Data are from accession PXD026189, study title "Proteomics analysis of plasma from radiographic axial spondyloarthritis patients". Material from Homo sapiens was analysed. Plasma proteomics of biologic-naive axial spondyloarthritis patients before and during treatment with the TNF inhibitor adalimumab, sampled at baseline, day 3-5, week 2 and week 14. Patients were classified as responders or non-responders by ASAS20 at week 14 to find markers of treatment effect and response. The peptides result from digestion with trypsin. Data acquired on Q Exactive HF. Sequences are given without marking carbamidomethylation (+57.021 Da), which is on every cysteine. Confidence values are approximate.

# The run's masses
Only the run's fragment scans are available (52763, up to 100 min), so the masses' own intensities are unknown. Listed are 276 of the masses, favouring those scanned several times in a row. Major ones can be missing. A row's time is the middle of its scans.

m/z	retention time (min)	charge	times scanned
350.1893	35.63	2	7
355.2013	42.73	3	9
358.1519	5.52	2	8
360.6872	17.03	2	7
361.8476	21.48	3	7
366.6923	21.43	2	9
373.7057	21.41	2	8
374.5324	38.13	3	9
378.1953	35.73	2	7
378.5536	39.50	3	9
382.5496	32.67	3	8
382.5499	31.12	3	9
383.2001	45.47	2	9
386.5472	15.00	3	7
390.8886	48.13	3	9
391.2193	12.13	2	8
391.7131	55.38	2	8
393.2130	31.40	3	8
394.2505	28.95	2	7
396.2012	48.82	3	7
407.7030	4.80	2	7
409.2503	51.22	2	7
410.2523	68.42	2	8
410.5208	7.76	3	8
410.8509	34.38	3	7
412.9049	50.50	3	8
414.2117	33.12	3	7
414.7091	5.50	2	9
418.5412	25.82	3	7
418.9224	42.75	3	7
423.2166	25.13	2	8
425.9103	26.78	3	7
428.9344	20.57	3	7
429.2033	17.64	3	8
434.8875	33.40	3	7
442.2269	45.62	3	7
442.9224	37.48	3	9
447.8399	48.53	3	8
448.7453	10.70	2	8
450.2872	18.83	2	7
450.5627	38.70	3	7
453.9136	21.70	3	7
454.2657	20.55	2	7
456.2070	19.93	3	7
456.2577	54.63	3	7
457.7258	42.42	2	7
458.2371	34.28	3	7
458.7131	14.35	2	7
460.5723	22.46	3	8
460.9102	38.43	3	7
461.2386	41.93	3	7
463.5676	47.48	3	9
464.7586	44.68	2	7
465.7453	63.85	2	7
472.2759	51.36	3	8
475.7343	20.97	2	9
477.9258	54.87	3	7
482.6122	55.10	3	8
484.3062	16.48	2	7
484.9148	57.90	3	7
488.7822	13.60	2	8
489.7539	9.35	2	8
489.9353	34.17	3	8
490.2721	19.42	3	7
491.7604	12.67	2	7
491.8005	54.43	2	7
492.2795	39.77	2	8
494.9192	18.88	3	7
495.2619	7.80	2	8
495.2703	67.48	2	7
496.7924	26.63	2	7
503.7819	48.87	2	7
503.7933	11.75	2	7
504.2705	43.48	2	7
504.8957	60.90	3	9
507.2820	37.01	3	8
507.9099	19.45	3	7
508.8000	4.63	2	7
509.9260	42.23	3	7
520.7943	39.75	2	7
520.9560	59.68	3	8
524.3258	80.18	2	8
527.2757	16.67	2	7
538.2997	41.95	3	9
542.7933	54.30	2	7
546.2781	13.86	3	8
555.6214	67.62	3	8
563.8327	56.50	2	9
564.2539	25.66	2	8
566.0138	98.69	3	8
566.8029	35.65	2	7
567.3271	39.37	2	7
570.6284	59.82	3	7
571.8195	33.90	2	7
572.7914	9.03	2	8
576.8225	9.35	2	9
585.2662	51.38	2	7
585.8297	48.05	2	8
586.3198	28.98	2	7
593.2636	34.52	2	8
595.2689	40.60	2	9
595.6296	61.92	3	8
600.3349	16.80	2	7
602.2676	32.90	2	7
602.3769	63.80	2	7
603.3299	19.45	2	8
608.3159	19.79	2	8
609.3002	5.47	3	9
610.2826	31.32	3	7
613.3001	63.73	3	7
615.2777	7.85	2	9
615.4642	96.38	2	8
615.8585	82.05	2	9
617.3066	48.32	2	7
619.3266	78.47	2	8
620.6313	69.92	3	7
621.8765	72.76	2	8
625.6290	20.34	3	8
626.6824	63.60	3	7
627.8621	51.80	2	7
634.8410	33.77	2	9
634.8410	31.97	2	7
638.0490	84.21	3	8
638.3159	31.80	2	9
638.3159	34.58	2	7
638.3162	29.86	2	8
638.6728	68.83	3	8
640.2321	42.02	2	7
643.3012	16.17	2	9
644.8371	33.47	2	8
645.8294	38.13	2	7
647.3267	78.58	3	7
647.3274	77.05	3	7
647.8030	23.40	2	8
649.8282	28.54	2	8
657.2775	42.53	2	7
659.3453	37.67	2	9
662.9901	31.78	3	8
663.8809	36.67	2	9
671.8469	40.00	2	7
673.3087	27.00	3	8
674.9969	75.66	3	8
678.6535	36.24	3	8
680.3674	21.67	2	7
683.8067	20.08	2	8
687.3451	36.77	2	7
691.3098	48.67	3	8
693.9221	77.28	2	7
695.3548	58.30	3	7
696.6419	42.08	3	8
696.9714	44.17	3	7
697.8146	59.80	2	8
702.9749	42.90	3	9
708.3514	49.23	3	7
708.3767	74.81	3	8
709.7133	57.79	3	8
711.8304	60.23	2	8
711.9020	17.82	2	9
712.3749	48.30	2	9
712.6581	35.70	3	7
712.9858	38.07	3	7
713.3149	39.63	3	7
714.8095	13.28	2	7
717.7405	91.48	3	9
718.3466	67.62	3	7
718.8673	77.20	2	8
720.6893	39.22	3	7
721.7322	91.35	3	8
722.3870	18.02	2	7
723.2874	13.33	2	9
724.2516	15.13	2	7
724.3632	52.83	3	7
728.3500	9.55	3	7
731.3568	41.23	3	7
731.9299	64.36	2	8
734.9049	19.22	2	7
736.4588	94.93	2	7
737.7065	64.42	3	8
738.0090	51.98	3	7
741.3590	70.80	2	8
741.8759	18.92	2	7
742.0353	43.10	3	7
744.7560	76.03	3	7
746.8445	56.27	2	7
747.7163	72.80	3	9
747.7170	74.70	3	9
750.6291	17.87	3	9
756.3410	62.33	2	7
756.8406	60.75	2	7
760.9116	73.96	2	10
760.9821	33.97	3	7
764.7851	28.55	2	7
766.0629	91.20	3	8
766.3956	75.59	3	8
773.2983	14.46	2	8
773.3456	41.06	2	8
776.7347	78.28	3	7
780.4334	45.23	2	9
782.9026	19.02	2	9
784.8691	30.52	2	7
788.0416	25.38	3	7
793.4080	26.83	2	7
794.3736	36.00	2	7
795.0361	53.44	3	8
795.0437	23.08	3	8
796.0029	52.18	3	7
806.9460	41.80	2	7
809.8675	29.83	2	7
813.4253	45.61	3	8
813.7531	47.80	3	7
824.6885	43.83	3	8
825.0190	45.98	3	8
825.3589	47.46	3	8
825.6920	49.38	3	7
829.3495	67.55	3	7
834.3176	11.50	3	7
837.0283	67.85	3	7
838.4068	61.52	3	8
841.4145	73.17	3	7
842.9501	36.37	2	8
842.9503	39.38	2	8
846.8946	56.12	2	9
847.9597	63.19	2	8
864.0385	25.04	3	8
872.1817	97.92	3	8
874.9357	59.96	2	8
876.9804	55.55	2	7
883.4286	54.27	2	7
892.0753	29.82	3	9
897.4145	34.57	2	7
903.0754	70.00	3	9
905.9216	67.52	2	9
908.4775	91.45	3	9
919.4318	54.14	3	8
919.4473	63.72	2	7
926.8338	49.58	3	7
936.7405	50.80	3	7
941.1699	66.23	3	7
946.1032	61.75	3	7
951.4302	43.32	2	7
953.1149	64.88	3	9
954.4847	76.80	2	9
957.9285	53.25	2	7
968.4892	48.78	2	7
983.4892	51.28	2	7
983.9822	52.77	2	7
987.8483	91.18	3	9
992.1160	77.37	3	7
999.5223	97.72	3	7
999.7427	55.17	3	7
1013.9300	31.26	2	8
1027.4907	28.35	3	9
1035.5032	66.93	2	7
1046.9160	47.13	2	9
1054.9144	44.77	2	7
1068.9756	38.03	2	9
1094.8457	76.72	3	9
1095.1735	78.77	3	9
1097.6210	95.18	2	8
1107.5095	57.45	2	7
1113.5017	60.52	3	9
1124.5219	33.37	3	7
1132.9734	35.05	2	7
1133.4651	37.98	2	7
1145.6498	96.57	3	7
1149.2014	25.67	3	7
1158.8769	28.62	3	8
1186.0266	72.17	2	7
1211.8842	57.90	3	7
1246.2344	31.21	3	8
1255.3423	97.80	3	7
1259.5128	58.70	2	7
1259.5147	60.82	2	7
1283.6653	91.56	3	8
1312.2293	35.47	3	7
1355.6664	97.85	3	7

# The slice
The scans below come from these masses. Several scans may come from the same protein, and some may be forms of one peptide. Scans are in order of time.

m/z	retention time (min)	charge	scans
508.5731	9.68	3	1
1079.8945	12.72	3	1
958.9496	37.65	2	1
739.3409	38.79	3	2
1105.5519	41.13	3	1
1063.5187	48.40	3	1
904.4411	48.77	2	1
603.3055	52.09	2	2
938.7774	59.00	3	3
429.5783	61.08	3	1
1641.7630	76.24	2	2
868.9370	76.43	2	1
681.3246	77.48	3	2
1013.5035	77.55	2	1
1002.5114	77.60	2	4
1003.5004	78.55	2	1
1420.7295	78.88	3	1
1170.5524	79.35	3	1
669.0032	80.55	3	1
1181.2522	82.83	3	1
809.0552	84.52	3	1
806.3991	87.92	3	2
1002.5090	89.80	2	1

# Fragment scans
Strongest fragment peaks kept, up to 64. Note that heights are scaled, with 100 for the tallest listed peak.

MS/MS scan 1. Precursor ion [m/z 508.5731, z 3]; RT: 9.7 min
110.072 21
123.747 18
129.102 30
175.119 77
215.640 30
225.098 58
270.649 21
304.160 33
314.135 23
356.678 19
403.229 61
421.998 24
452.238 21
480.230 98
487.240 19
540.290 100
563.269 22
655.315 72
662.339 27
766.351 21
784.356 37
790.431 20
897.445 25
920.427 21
Annotation:
m/z 175.119: y1
m/z 304.160: y2
m/z 403.229: y3
m/z 540.290: y4
m/z 270.649: y4 2+
m/z 655.315: y5
m/z 784.356: y6
m/z 897.445: y7
m/z 480.230: b4
m/z 314.135: b5 2+
m/z 766.351: y6-H2O
m/z 563.269: b5-CH4SO
m/z 920.427: b8-CH4SO
m/z 452.238: a4
m/z 487.240: prec-CH4SO 3+
m/z 110.072: immonium H
Peptide call: ERGHM(+15.99)LEN(+0.98)HVER [very strong, 99%]
Source protein: Inter-alpha-trypsin inhibitor heavy chain H1 (ITIH1, P19827)

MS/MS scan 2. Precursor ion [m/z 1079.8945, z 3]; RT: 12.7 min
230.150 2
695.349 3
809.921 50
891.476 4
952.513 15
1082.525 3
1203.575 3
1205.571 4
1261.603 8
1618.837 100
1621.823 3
Annotation: nothing assigned
Peptide call: no confident match

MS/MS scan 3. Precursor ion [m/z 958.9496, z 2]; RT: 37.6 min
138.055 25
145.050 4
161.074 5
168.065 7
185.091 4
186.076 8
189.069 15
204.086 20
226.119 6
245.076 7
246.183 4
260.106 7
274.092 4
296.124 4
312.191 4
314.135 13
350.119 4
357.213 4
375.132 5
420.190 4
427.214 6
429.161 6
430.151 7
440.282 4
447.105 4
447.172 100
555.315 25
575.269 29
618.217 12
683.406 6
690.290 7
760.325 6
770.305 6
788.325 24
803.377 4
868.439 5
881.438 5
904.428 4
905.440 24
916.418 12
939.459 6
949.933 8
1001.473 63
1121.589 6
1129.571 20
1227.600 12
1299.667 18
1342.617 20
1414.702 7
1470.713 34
Annotation:
m/z 350.119: y3
m/z 447.172: y4
m/z 575.269: y5
m/z 690.290: y6
m/z 803.377: y7
m/z 904.428: y8
m/z 1001.473: y9
m/z 1129.571: y10
m/z 1299.667: y12
m/z 1414.702: y13
m/z 189.069: b2
m/z 260.106: b3
m/z 375.132: b4
m/z 618.217: b6
m/z 788.325: b8
m/z 916.418: b9
m/z 1227.600: b12
m/z 1342.617: b13
m/z 1470.713: b14
m/z 245.076: y2-H2O
m/z 429.161: y4-H2O
m/z 770.305: b8-H2O
m/z 161.074: a2
m/z 760.325: a8
m/z 949.933: prec-H2O 2+
m/z 185.091: int PS
m/z 296.124: int PSE-H2O
m/z 312.191: int PTI
m/z 314.135: int PSE
m/z 357.213: int IDK
m/z 427.214: int PTID
m/z 440.282: int LKPT
m/z 555.315: int PTIDK
Peptide call: GMADQDGLKPTIDKPSED [very strong, 99%]
Source protein: Inter-alpha-trypsin inhibitor heavy chain H1 (ITIH1, P19827)

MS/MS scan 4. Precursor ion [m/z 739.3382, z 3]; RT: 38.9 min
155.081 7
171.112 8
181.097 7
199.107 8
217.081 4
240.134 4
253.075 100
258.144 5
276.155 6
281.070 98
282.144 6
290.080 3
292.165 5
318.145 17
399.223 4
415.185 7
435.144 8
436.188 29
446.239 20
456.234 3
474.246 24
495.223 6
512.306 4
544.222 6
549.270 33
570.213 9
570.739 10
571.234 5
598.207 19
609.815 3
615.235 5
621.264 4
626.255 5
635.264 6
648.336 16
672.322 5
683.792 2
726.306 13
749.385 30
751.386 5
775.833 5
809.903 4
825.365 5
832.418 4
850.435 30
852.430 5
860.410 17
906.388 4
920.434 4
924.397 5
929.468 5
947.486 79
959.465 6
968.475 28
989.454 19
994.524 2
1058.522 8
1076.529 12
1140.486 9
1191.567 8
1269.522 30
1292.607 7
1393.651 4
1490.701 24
Annotation: nothing assigned
Peptide call: no peptide assigned

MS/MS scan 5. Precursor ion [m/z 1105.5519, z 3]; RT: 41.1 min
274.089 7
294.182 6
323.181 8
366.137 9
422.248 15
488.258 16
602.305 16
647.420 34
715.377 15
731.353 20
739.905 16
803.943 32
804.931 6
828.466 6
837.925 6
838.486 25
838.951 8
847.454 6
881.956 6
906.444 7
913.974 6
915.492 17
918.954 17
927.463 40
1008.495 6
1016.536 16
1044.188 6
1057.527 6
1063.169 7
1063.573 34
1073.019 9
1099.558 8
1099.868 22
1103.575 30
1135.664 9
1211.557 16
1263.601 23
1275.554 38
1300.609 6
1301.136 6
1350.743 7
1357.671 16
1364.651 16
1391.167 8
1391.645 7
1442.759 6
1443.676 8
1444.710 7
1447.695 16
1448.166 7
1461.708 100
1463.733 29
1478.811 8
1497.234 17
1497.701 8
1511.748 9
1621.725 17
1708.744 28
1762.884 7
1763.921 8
Annotation:
m/z 294.182: y2
m/z 488.258: y4
m/z 602.305: y5
m/z 715.377: y6
m/z 828.466: y7
m/z 915.492: y8
m/z 1016.536: y9
m/z 1103.575: y10
m/z 1263.601: y11
m/z 1364.651: y12
m/z 1461.708: y13
m/z 731.353: y13 2+
m/z 1621.725: y14
m/z 1708.744: y15
m/z 323.181: b3
m/z 422.248: b4
m/z 838.486: b7
m/z 1135.664: b10
m/z 1350.743: b12
m/z 1478.811: b13
m/z 739.905: b13 2+
m/z 803.943: b14 2+
m/z 847.454: b15 2+
m/z 927.463: b16 2+
m/z 1300.609: b23 2+
m/z 1443.676: y13-H2O
m/z 838.951: b15-NH3 2+
m/z 918.954: b16-NH3 2+
m/z 1099.558: prec-H2O 3+
m/z 1099.868: prec-NH3 3+
Peptide call: KGHVLFRPTVSQQQSCPTCSTSLLNGHFK [very strong, 99%]
Source protein: Inter-alpha-trypsin inhibitor heavy chain H1 (ITIH1, P19827)

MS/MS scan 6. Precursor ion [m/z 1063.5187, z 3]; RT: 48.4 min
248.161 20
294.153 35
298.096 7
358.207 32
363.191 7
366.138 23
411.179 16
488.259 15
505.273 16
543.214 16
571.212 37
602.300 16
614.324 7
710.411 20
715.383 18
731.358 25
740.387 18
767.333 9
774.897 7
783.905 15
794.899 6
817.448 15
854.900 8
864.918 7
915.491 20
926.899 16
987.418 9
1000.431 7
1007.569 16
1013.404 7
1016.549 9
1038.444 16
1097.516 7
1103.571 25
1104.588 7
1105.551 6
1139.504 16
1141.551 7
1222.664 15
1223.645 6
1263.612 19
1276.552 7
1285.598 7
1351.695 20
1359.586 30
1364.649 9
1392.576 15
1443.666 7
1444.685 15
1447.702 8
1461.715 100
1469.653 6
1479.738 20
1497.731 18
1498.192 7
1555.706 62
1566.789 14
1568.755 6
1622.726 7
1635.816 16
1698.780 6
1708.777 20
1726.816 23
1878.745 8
Annotation:
m/z 488.259: y4
m/z 602.300: y5
m/z 715.383: y6
m/z 915.491: y8
m/z 1016.549: y9
m/z 1103.571: y10
m/z 1263.612: y11
m/z 1364.649: y12
m/z 1461.715: y13
m/z 731.358: y13 2+
m/z 1708.777: y15
m/z 854.900: y15 2+
m/z 294.153: b3
m/z 710.411: b6
m/z 1007.569: b9
m/z 1222.664: b11
m/z 1351.695: b12
m/z 1479.738: b13
m/z 740.387: b13 2+
m/z 1566.789: b14
m/z 783.905: b14 2+
m/z 1726.816: b15
m/z 1447.702: b26 2+
m/z 1444.685: y13-NH3
m/z 1038.444: y18-H2O 2+
m/z 774.897: b14-H2O 2+
Peptide call: GHVLFRPTVSQQ(+0.98)QSCPTCSTSLLNGHFK isolated at M+1 [moderate, 70%] or GHVLFRPTVSQQQ(+0.98)SCPTCSTSLLNGHFK isolated at M+1 [very weak, 20%]
Source protein: Inter-alpha-trypsin inhibitor heavy chain H1 (ITIH1, P19827)

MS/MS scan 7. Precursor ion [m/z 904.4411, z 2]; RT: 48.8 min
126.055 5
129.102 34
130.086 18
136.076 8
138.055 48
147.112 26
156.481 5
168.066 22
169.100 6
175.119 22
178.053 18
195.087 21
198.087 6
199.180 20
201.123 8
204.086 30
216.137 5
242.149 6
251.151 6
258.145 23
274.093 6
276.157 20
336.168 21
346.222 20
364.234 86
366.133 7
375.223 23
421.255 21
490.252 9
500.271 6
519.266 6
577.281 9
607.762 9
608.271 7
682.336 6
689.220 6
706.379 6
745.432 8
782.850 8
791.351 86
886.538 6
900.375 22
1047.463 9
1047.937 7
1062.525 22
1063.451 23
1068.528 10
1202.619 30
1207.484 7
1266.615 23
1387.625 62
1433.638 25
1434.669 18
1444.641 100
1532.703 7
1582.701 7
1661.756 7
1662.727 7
Annotation:
m/z 147.112: y1
m/z 276.157: y2
m/z 375.223: y3
m/z 490.252: y4
m/z 577.281: y5
m/z 900.375: y7
m/z 1063.451: y8
m/z 1387.625: y11
m/z 1444.641: y12
m/z 791.351: y13 2+
m/z 364.234: b3
m/z 421.255: b4
m/z 745.432: b7
m/z 1068.528: b9
m/z 1433.638: b12
m/z 1532.703: b13
m/z 1661.756: b14
m/z 129.102: y1-H2O
m/z 130.086: y1-NH3
m/z 258.145: y2-H2O
m/z 782.850: y13-NH3 2+
m/z 346.222: b3-H2O
m/z 199.180: a2
m/z 195.087: int HG
m/z 251.151: int IH
m/z 136.076: immonium Y
Peptide call: LIHGPNLYCYSDVEK [very strong, 99%]
Source protein: Hemopexin (HPX, P02790)

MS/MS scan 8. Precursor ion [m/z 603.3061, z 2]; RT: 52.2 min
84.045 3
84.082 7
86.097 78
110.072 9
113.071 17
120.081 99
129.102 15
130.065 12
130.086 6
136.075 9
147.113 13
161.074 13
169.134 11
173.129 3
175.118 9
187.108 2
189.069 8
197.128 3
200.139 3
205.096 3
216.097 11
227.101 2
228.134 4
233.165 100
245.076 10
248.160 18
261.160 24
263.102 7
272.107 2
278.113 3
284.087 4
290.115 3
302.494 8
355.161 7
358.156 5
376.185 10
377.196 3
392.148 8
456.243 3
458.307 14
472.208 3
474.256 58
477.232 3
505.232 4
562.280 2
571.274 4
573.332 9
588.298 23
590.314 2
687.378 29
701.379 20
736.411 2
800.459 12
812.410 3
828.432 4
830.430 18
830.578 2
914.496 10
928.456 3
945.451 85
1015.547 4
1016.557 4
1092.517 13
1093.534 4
Annotation:
m/z 147.113: y1
m/z 248.160: y2
m/z 474.256: y4
m/z 588.298: y5
m/z 701.379: y6
m/z 830.430: y7
m/z 945.451: y8
m/z 1092.517: y9
m/z 261.160: b2
m/z 376.185: b3
m/z 505.232: b4
m/z 129.102: y1-H2O
m/z 130.086: y1-NH3
m/z 456.243: y4-H2O
m/z 571.274: y5-NH3
m/z 812.410: y7-H2O
m/z 233.165: a2
m/z 477.232: a4
m/z 200.139: int IN-CO
m/z 227.101: int PE
m/z 228.134: int IN
m/z 245.076: int DE
m/z 263.102: int FD
m/z 392.148: int FDE
m/z 84.045: immonium E-H2O
m/z 84.082: immonium K-NH3
m/z 86.097: immonium L/I
m/z 120.081: immonium F
Peptide call: LFDEINPETK [very strong, 99%]
Source protein: Protein Z-dependent protease inhibitor (SERPINA10, Q9UK55)

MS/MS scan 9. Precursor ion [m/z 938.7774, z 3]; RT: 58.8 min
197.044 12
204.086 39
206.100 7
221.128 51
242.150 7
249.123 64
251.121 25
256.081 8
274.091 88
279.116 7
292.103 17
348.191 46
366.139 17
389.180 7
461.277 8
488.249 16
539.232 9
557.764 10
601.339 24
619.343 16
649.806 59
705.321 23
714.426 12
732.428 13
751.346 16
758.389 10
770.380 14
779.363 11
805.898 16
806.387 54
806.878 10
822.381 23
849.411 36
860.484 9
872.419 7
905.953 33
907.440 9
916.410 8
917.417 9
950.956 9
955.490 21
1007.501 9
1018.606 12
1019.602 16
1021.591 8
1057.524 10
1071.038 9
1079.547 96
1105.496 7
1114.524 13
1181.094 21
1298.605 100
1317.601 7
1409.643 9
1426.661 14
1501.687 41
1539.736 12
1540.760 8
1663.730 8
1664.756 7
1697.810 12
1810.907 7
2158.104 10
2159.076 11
Annotation:
m/z 779.363: y7
m/z 1114.524: y10
m/z 557.764: y10 2+
m/z 1298.605: y12
m/z 649.806: y12 2+
m/z 1426.661: y13
m/z 1539.736: y14
m/z 770.380: y14 2+
m/z 805.898: y15 2+
m/z 1697.810: y16
m/z 849.411: y16 2+
m/z 1810.907: y17
m/z 905.953: y17 2+
m/z 955.490: y18 2+
m/z 249.123: b2
m/z 348.191: b3
m/z 461.277: b4
m/z 619.343: b6
m/z 732.428: b7
m/z 860.484: b8
m/z 251.121: y4-NH3 2+
m/z 1409.643: y13-NH3
m/z 705.321: y13-NH3 2+
m/z 601.339: b6-H2O
m/z 221.128: a2
m/z 204.086: oxonium HexNAc
m/z 274.091: oxonium NeuAc-H2O
m/z 292.103: oxonium NeuAc
m/z 366.139: oxonium HexHexNAc
m/z 1079.547: Y0 2+
m/z 1181.094: Y1 2+
m/z 242.150: int LQ
Peptide call: TFVLSALQPSPTHSSSNTQR plus O-linked sugar of composition HexNAc1Hex1NeuAc1 (+656.228 Da), site not determined [strong, 90%]
Source protein: Inter-alpha-trypsin inhibitor heavy chain H1 (ITIH1, P19827)

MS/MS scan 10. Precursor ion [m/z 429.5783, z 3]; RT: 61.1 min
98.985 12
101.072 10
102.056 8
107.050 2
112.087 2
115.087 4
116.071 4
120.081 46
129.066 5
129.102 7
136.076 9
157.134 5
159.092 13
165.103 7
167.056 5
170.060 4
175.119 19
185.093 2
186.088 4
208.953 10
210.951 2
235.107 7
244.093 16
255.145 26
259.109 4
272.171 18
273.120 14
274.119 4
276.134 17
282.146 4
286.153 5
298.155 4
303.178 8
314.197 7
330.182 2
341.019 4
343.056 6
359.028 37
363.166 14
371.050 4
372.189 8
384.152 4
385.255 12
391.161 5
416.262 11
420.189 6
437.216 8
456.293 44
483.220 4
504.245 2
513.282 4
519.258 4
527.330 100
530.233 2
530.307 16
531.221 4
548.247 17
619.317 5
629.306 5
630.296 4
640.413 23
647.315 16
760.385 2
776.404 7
Annotation:
m/z 175.119: y1
m/z 272.171: y2
m/z 385.255: y3
m/z 456.293: y4
m/z 527.330: y5
m/z 640.413: y6
m/z 276.134: b2
m/z 363.166: b3
m/z 420.189: b4
m/z 548.247: b5
m/z 647.315: b6
m/z 255.145: y2-NH3
m/z 259.109: b2-NH3
m/z 530.233: b5-H2O
m/z 531.221: b5-NH3
m/z 629.306: b6-H2O
m/z 619.317: a6
m/z 186.088: int GQ
m/z 273.120: int QSG
m/z 372.189: int SGQV
m/z 101.072: immonium Q
m/z 112.087: immonium R-NH3
m/z 120.081: immonium F
Peptide call: FQSGQVLAALPR [very strong, 99%]
Source protein: Carboxypeptidase B2 (CPB2, Q96IY4)

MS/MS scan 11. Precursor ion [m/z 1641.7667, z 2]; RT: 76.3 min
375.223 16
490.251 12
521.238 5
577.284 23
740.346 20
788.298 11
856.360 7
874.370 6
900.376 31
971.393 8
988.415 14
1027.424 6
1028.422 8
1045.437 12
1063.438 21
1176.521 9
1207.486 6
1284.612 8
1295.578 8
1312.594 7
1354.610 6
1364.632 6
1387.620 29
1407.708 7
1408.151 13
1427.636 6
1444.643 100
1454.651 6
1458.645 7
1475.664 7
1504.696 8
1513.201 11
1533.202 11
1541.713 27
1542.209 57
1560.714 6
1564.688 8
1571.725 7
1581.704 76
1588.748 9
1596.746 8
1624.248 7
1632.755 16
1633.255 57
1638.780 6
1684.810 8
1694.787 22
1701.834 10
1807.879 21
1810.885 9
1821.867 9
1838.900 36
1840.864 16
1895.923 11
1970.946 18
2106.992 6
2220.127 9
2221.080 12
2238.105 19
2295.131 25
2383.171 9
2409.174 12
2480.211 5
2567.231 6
Compared with scan 7, the neutral mass is about 1474.65 Da heavier. Shared peaks include scan 7's y3, y4, y5, y7, y8, y11 and y12. Shifted by that mass: scan 7's b3 to 1838.900 (b18 here), b4 to 1895.923 (b19 here), b7 to 2220.127 (b22 here).
Annotation:
m/z 375.223: y3
m/z 490.251: y4
m/z 577.284: y5
m/z 740.346: y6
m/z 900.376: y7
m/z 1063.438: y8
m/z 1176.521: y9
m/z 1387.620: y11
m/z 1444.643: y12
m/z 1581.704: y13
m/z 1694.787: y14
m/z 1807.879: y15
m/z 1970.946: y16
m/z 2238.105: y19
m/z 2295.131: y20
m/z 2409.174: y21
m/z 2480.211: y22
m/z 2567.231: y23
m/z 1513.201: y27 2+
m/z 1541.713: y28 2+
m/z 874.370: b9
m/z 988.415: b10
m/z 1045.437: b11
m/z 1312.594: b14
m/z 1475.664: b15
m/z 1588.748: b16
m/z 1701.834: b17
m/z 1838.900: b18
m/z 1895.923: b19
m/z 2106.992: b21
m/z 2220.127: b22
m/z 2383.171: b23
m/z 1454.651: b27 2+
m/z 1427.636: y12-NH3
m/z 1564.688: y13-NH3
m/z 2221.080: y19-NH3
m/z 1504.696: y27-NH3 2+
m/z 1533.202: y28-NH3 2+
m/z 856.360: b9-H2O
m/z 971.393: b10-NH3
m/z 1027.424: b11-H2O
m/z 1028.422: b11-NH3
m/z 1295.578: b14-NH3
m/z 1458.645: b15-NH3
m/z 1571.725: b16-NH3
m/z 1684.810: b17-NH3
m/z 1821.867: b18-NH3
m/z 1810.885: a18
m/z 1632.755: prec-H2O 2+
m/z 1633.255: prec-NH3 2+
m/z 1542.209: y28 2+ 13C
Peptide call: SLGPNSCSANGPGLYLIHGPNLYCYSDVEK [very strong, 99%]
Source protein: Hemopexin (HPX, P02790)

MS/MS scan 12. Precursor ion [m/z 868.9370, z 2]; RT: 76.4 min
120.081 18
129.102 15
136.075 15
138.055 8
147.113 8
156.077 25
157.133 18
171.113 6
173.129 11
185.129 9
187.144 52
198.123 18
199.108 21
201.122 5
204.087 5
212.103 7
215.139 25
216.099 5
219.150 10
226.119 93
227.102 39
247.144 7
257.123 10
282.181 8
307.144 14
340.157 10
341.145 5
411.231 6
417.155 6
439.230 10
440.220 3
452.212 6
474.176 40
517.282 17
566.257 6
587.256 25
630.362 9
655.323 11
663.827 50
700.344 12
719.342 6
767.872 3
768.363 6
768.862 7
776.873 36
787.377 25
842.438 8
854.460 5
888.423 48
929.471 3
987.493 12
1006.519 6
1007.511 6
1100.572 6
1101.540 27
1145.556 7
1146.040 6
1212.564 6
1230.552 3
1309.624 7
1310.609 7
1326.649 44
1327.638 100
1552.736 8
Annotation:
m/z 156.077: y1
m/z 257.123: y2
m/z 417.155: y3
m/z 474.176: y4
m/z 587.256: y5
m/z 700.344: y6
m/z 787.377: y7
m/z 888.423: y8
m/z 987.493: y9
m/z 1101.540: y10
m/z 1326.649: y12
m/z 663.827: y12 2+
m/z 1552.736: y14
m/z 776.873: y14 2+
m/z 185.129: b2
m/z 282.181: b3
m/z 1212.564: y11-NH3
m/z 1309.624: y12-NH3
m/z 719.342: y13-H2O 2+
m/z 767.872: y14-H2O 2+
m/z 768.363: y14-NH3 2+
m/z 157.133: a2
m/z 171.113: int LG
m/z 173.129: int VT-CO
m/z 198.123: int PQ-CO
m/z 199.108: int PQ(+0.98)-CO
m/z 201.122: int VT
m/z 226.119: int PQ
m/z 227.102: int PQ(+0.98)
m/z 439.230: int PQNV
m/z 452.212: int PQ(+0.98)PQ
m/z 566.257: int PQ(+0.98)PQN
m/z 768.862: y14-NH3 2+ 13C
Peptide call: ALPQ(+0.98)PQNVTSLLGCTH [very strong, 98%]
Source protein: Hemopexin (HPX, P02790)

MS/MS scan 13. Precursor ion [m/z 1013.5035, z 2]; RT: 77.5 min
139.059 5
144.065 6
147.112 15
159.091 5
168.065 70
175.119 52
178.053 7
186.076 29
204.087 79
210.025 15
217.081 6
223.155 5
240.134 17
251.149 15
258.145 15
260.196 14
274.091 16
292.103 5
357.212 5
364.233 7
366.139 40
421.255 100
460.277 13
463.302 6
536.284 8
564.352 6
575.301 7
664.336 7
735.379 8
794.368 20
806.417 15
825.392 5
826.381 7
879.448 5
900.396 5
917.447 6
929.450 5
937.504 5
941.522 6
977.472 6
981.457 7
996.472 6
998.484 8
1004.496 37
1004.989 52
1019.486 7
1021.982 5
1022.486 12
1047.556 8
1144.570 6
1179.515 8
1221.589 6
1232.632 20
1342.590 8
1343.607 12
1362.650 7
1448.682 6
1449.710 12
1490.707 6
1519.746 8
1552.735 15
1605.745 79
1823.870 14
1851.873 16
Annotation:
m/z 175.119: y1
m/z 421.255: y3
m/z 536.284: y4
m/z 664.336: y5
m/z 735.379: y6
m/z 806.417: y7
m/z 1047.556: y9
m/z 1232.632: y11
m/z 258.145: b3
m/z 357.212: b4
m/z 794.368: b8
m/z 1362.650: b14
m/z 1490.707: b15
m/z 1605.745: b16
m/z 1851.873: b18
m/z 917.447: y8-NH3
m/z 1144.570: y10-NH3
m/z 826.381: y15-H2O 2+
m/z 240.134: b3-H2O
m/z 1004.496: prec-H2O 2+
m/z 1004.989: prec-NH3 2+
Peptide call: GSLVQASEANLQAAQDFVR and a sodium ion in place of a proton (+21.982 Da), position not fixed by the fragments [strong, 90%]
Source protein: Inter-alpha-trypsin inhibitor heavy chain H1 (ITIH1, P19827)

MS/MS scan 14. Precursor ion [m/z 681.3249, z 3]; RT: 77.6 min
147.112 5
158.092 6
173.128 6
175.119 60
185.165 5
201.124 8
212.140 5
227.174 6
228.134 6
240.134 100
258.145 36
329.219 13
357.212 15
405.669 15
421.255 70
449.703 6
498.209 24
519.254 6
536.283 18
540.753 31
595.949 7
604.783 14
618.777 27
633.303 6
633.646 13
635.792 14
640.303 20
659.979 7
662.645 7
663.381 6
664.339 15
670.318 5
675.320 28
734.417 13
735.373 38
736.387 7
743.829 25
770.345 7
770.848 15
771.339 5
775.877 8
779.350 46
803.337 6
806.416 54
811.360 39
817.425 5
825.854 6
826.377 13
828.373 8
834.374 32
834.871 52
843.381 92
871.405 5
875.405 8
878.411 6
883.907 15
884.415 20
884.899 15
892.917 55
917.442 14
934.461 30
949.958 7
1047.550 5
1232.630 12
Compared with scan 13, the neutral mass is about 15.96 Da heavier. The peaks in common include that scan's y1, y3, y4, y5, y6, y7, y9 and y11.
Annotation:
m/z 175.119: y1
m/z 421.255: y3
m/z 536.283: y4
m/z 664.339: y5
m/z 735.373: y6
m/z 806.416: y7
m/z 934.461: y8
m/z 1047.550: y9
m/z 1232.630: y11
m/z 743.829: y13 2+
m/z 779.350: y14 2+
m/z 843.381: y15 2+
m/z 892.917: y16 2+
m/z 633.303: y17 3+
m/z 258.145: b3
m/z 357.212: b4
m/z 158.092: y1-NH3
m/z 519.254: y4-NH3
m/z 917.442: y8-NH3
m/z 770.345: y14-H2O 2+
m/z 770.848: y14-NH3 2+
m/z 834.374: y15-H2O 2+
m/z 834.871: y15-NH3 2+
m/z 883.907: y16-H2O 2+
m/z 884.415: y16-NH3 2+
m/z 240.134: b3-H2O
m/z 329.219: a4
m/z 675.320: prec-H2O 3+
m/z 173.128: int SL-CO
m/z 201.124: int SL
m/z 228.134: int VQ
Peptide call: GSLVQASEANLQAAQDFVR and a calcium ion in place of two protons (+37.947 Da), position not fixed by the fragments [strong, 90%]
Source protein: Inter-alpha-trypsin inhibitor heavy chain H1 (ITIH1, P19827)

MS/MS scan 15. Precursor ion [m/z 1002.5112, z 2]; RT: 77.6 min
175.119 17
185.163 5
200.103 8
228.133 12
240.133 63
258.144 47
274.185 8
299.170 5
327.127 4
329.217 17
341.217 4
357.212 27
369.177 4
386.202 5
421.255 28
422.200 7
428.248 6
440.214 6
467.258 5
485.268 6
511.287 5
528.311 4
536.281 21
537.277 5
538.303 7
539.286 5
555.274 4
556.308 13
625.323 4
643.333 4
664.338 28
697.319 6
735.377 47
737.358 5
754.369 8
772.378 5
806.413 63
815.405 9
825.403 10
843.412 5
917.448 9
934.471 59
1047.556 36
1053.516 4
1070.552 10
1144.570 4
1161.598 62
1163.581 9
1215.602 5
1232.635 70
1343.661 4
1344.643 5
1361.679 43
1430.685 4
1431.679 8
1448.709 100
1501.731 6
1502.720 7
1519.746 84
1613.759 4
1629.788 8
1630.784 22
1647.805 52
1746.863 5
Compared with scan 13, this peptide measures about 21.98 Da lighter. The peaks in common include that scan's y1, y3, y4, y5, y6, y7, y9 and y11. Moved by the same mass: that scan's b8 to 772.378.
Annotation:
m/z 175.119: y1
m/z 274.185: y2
m/z 421.255: y3
m/z 536.281: y4
m/z 664.338: y5
m/z 735.377: y6
m/z 806.413: y7
m/z 934.471: y8
m/z 1047.556: y9
m/z 1161.598: y10
m/z 1232.635: y11
m/z 1361.679: y12
m/z 1448.709: y13
m/z 1519.746: y14
m/z 1647.805: y15
m/z 1746.863: y16
m/z 258.144: b3
m/z 357.212: b4
m/z 485.268: b5
m/z 556.308: b6
m/z 643.333: b7
m/z 772.378: b8
m/z 843.412: b9
m/z 1070.552: b11
m/z 917.448: y8-NH3
m/z 1144.570: y10-NH3
m/z 1215.602: y11-NH3
m/z 1343.661: y12-H2O
m/z 1344.643: y12-NH3
m/z 1431.679: y13-NH3
m/z 1501.731: y14-H2O
m/z 1502.720: y14-NH3
m/z 1629.788: y15-H2O
m/z 1630.784: y15-NH3
m/z 815.405: y15-H2O 2+
m/z 240.133: b3-H2O
m/z 467.258: b5-H2O
m/z 539.286: b6-NH3
m/z 625.323: b7-H2O
m/z 754.369: b8-H2O
m/z 825.403: b9-H2O
m/z 1053.516: b11-NH3
m/z 329.217: a4
m/z 528.311: a6
m/z 200.103: int QA
m/z 228.133: int VQ
m/z 299.170: int VQA
m/z 341.217: int LVQ
m/z 386.202: int VQAS
m/z 428.248: int SLVQ
Peptide call: GSLVQASEANLQAAQDFVR [very strong, 99%]
Source protein: Inter-alpha-trypsin inhibitor heavy chain H1 (ITIH1, P19827)

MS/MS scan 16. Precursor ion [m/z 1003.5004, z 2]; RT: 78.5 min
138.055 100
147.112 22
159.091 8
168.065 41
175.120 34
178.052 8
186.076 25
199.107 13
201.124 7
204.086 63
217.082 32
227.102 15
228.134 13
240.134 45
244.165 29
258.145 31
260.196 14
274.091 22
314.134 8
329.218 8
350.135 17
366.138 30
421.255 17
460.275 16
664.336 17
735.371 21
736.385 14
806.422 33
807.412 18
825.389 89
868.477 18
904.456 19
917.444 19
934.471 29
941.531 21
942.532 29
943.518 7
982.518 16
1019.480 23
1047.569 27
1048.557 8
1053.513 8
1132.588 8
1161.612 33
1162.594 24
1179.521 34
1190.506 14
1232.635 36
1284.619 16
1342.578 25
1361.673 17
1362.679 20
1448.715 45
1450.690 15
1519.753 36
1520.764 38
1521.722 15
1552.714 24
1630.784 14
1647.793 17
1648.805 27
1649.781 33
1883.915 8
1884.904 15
Annotation:
m/z 175.120: y1
m/z 421.255: y3
m/z 664.336: y5
m/z 735.371: y6
m/z 806.422: y7
m/z 934.471: y8
m/z 1047.569: y9
m/z 1161.612: y10
m/z 1232.635: y11
m/z 1361.673: y12
m/z 1448.715: y13
m/z 1519.753: y14
m/z 1648.805: y15
m/z 258.145: b3
m/z 917.444: y8-NH3
m/z 1630.784: y15-H2O
m/z 240.134: b3-H2O
m/z 1053.513: b11-H2O
m/z 1362.679: y12 13C
m/z 1520.764: y14 13C
Peptide call: GSLVQ(+0.98)ASEANLQAAQDFVR isolated at M+1 [strong, 90%]
Source protein: Inter-alpha-trypsin inhibitor heavy chain H1 (ITIH1, P19827)

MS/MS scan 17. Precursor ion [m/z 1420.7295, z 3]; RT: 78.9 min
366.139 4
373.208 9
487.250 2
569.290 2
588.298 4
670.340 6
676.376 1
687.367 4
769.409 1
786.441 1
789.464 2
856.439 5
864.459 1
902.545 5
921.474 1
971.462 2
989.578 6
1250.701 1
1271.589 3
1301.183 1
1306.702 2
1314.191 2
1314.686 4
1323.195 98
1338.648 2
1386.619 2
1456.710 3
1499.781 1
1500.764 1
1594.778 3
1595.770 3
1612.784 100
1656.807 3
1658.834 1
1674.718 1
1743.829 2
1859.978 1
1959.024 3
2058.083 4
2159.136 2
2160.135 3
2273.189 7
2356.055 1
Annotation: nothing assigned
Peptide call: unknown

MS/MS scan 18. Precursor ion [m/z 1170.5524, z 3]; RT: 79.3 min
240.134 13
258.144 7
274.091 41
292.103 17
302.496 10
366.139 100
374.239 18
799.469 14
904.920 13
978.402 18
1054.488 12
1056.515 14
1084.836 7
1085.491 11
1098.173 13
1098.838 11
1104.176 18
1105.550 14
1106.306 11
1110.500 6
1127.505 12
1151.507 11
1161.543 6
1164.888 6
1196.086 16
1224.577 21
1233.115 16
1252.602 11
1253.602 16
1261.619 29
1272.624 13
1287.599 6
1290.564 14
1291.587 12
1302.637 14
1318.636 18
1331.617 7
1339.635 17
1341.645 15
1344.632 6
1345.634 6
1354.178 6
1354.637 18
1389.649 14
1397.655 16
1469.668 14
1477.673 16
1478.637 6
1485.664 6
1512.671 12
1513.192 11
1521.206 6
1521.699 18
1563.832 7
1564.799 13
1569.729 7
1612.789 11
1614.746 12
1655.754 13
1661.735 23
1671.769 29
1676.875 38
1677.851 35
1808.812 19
Relative to scan 11, the neutral mass is about 227.12 Da heavier. Shifted by that mass: that scan's y7 to 1127.505 (y9 here), y8 to 1290.564 (y10 here), y11 to 1614.746 (y13 here), y12 to 1671.769 (y14 here), y13 to 1808.812 (y15 here).
Annotation:
m/z 374.239: y3
m/z 1127.505: y9
m/z 1290.564: y10
m/z 1614.746: y13
m/z 1671.769: y14
m/z 1808.812: y15
m/z 904.920: y15 2+
m/z 1233.115: y21 2+
m/z 1261.619: y22 2+
m/z 1318.636: y23 2+
m/z 1354.178: y24 2+
m/z 1397.655: y25 2+
m/z 1477.673: y26 2+
m/z 1521.206: y27 2+
m/z 1084.836: y29 3+
m/z 258.144: b3
m/z 1224.577: y21-NH3 2+
m/z 1252.602: y22-H2O 2+
m/z 1345.634: y24-NH3 2+
m/z 1512.671: y27-NH3 2+
m/z 1569.729: y28-NH3 2+
m/z 240.134: b3-H2O
m/z 1344.632: b25-H2O 2+
m/z 1164.888: prec-NH3 3+
m/z 1521.699: y27 2+ 13C
Peptide call: SLGPNSCSANGPGLYLIHGPNLYCYSDVEKLN [strong, 90%]
Source protein: Hemopexin (HPX, P02790)

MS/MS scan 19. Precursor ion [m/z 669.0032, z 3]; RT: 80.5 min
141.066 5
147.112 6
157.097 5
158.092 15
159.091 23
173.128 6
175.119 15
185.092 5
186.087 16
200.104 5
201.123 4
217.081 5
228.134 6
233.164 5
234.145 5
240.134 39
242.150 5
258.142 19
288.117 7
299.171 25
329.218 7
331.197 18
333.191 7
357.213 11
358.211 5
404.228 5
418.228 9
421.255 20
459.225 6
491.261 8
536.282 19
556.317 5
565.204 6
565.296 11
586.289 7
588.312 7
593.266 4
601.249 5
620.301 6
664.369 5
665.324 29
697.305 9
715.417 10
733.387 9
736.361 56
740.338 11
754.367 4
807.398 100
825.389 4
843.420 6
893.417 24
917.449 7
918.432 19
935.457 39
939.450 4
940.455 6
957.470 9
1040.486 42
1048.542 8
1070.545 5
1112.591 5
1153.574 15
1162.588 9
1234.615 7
Relative to scan 15, this peptide measures about 0.98 Da heavier. The peaks in common include that scan's b3, b4, b9, b11, y1, y3 and y4. Moved by the same mass: scan 15's y5 to 665.324, y6 to 736.361, y7 to 807.398, y8 to 935.457, y9 to 1048.542.
Annotation:
m/z 175.119: y1
m/z 421.255: y3
m/z 536.282: y4
m/z 665.324: y5
m/z 736.361: y6
m/z 807.398: y7
m/z 935.457: y8
m/z 1048.542: y9
m/z 1162.588: y10
m/z 258.142: b3
m/z 357.213: b4
m/z 843.420: b9
m/z 957.470: b10
m/z 1070.545: b11
m/z 158.092: y1-NH3
m/z 404.228: y3-NH3
m/z 917.449: y8-H2O
m/z 918.432: y8-NH3
m/z 459.225: y8-H2O 2+
m/z 240.134: b3-H2O
m/z 754.367: b8-H2O
m/z 939.450: b10-H2O
m/z 329.218: a4
m/z 173.128: int SL-CO
m/z 186.087: int AN
m/z 200.104: int QA
m/z 201.123: int SL
m/z 217.081: int SE
m/z 228.134: int VQ
m/z 242.150: int LQ
m/z 288.117: int ASE
m/z 299.171: int VQA
Peptide call: GSLVQASEANLQAAQ(+0.98)DFVR [very strong, 99%]
Source protein: Inter-alpha-trypsin inhibitor heavy chain H1 (ITIH1, P19827)

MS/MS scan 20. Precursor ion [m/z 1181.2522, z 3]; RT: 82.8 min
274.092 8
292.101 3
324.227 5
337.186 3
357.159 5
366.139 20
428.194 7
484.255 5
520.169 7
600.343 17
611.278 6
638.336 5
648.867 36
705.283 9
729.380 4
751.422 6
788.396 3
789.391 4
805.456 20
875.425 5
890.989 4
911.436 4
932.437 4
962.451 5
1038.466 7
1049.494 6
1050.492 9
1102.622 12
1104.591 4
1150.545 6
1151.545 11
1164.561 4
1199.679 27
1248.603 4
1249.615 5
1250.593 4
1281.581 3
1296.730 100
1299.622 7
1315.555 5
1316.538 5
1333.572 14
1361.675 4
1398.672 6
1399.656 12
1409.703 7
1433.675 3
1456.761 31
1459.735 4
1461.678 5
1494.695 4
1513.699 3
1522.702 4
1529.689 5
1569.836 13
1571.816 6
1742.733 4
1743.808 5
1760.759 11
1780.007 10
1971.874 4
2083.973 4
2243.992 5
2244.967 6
Annotation: nothing assigned
Peptide call: LAHPVASAQKEPEAAVPAPGPGGESSGFMDHLEEK isolated at M+1 [very weak, 20%] or RMLPVDEFLPIMFDQHPNEQYKAHFWPR [very weak, 15%] or M(+15.99)MDEFEVNIHVPAPELQSDIIAITGLAAN(+0.98)LDR isolated at M+2 [very weak, 10%] or other [weak, 55%]

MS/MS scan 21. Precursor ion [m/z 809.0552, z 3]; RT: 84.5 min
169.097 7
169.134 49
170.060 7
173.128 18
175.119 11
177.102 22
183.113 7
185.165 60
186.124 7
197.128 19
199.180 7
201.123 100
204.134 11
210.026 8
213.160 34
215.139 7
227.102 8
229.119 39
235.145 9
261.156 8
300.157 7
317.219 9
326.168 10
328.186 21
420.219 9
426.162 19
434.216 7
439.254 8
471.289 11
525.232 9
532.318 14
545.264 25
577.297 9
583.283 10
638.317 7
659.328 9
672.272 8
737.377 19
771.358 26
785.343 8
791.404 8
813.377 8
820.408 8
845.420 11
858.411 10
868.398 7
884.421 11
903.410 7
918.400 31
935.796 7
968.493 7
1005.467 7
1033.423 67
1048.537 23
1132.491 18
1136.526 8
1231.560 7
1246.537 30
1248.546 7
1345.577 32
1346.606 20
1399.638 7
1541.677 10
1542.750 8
Annotation:
m/z 420.219: y3
m/z 583.283: y4
m/z 918.400: y7
m/z 1033.423: y8
m/z 1132.491: y9
m/z 1246.537: y10
m/z 771.358: y13 2+
m/z 213.160: b2
m/z 328.186: b3
m/z 638.317: b5
m/z 737.377: b6
m/z 884.421: b7
m/z 185.165: a2
m/z 426.162: int DFY
m/z 525.232: int VDFY
Peptide call: LVDFYVM(+15.99)PVVNVDGYDYSWK [very strong, 99%]
Source protein: Carboxypeptidase B2 (CPB2, Q96IY4)

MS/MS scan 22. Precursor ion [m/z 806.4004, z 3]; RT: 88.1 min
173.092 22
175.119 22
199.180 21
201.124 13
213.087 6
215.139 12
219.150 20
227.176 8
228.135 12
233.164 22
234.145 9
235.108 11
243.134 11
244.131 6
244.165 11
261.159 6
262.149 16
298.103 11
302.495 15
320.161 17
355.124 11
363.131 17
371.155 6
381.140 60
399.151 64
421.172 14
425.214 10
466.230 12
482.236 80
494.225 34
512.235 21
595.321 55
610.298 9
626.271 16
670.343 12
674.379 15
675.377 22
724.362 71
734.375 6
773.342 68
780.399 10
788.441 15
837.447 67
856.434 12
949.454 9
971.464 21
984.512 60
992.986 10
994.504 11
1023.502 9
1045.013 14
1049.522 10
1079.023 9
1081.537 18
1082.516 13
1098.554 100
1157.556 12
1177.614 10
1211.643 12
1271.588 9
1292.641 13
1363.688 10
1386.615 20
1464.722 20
Annotation: nothing assigned
Peptide call: unidentified

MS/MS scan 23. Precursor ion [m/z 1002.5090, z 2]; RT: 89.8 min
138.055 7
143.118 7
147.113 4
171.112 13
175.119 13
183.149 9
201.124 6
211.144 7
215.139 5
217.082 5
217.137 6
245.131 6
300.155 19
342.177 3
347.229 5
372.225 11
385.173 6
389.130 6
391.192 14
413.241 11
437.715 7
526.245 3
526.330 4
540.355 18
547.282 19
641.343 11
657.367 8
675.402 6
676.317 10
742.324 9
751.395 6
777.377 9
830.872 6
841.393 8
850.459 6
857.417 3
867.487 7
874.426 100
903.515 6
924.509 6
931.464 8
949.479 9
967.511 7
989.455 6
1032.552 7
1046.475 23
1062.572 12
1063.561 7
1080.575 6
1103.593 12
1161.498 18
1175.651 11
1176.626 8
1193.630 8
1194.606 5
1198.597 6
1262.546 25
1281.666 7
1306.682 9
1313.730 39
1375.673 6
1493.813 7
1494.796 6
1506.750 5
Annotation:
m/z 175.119: y1
m/z 391.192: y3
m/z 547.282: y5
m/z 676.317: y6
m/z 777.377: y7
m/z 874.426: y8
m/z 989.455: y9
m/z 1046.475: y10
m/z 1161.498: y11
m/z 1262.546: y12
m/z 385.173: int PTEG
m/z 389.130: int TDGD
Peptide call: ASILIMLTDGDPTEGVTDR [strong, 90%]
Source protein: Inter-alpha-trypsin inhibitor heavy chain H1 (ITIH1, P19827)

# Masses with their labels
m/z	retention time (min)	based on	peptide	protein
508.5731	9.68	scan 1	ERGHM(+15.99)LEN(+0.98)HVER	ITIH1
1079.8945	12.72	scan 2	unknown	-
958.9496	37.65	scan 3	GMADQDGLKPTIDKPSED	ITIH1
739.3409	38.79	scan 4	unknown	-
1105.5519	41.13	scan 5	KGHVLFRPTVSQQQSCPTCSTSLLNGHFK	ITIH1
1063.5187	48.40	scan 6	GHVLFRPTVSQQ(+0.98)QSCPTCSTSLLNGHFK isolated at M+1 (uncertain)	ITIH1
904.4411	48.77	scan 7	LIHGPNLYCYSDVEK	HPX
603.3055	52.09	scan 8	LFDEINPETK	SERPINA10
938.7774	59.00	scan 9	TFVLSALQPSPTHSSSNTQR, carrying O-linked sugar of composition HexNAc1Hex1NeuAc1 (+656.228 Da) at an undetermined site	ITIH1
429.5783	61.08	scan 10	FQSGQVLAALPR	CPB2
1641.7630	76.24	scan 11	SLGPNSCSANGPGLYLIHGPNLYCYSDVEK	HPX
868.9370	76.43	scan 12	ALPQ(+0.98)PQNVTSLLGCTH	HPX
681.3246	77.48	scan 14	GSLVQASEANLQAAQDFVR and a calcium ion in place of two protons (+37.947 Da), position not fixed by the fragments	ITIH1
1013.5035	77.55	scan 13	GSLVQASEANLQAAQDFVR, carrying a sodium ion in place of a proton (+21.982 Da) at an undetermined site	ITIH1
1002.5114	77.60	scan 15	GSLVQASEANLQAAQDFVR	ITIH1
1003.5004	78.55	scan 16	GSLVQ(+0.98)ASEANLQAAQDFVR isolated at M+1	ITIH1
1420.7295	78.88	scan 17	unknown	-
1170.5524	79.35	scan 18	SLGPNSCSANGPGLYLIHGPNLYCYSDVEKLN	HPX
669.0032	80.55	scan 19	GSLVQASEANLQAAQ(+0.98)DFVR	ITIH1
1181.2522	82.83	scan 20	LAHPVASAQKEPEAAVPAPGPGGESSGFMDHLEEK isolated at M+1 (only a guess)	-
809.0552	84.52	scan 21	LVDFYVM(+15.99)PVVNVDGYDYSWK	CPB2
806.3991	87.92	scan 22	unknown	-
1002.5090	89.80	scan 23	ASILIMLTDGDPTEGVTDR	ITIH1

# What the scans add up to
- Scans 1, 3, 5, 6, 9, 13, 14, 15, 16, 19 and 23: 7 peptides of Inter-alpha-trypsin inhibitor heavy chain H1 (ITIH1, P19827). These scans cover residues 229-257, 342-360, 395-413, 553-564, 613-630 and 642-661 of its 911 residues.
- Scans 7, 11, 12 and 18: 4 peptides of Hemopexin (HPX, P02790). These scans cover residues 412-443 and 447-462 of its 462 residues.
- Scans 10 and 21: 2 peptides of Carboxypeptidase B2 (CPB2, Q96IY4). These scans cover residues 23-34 and 214-233 of its 423 residues.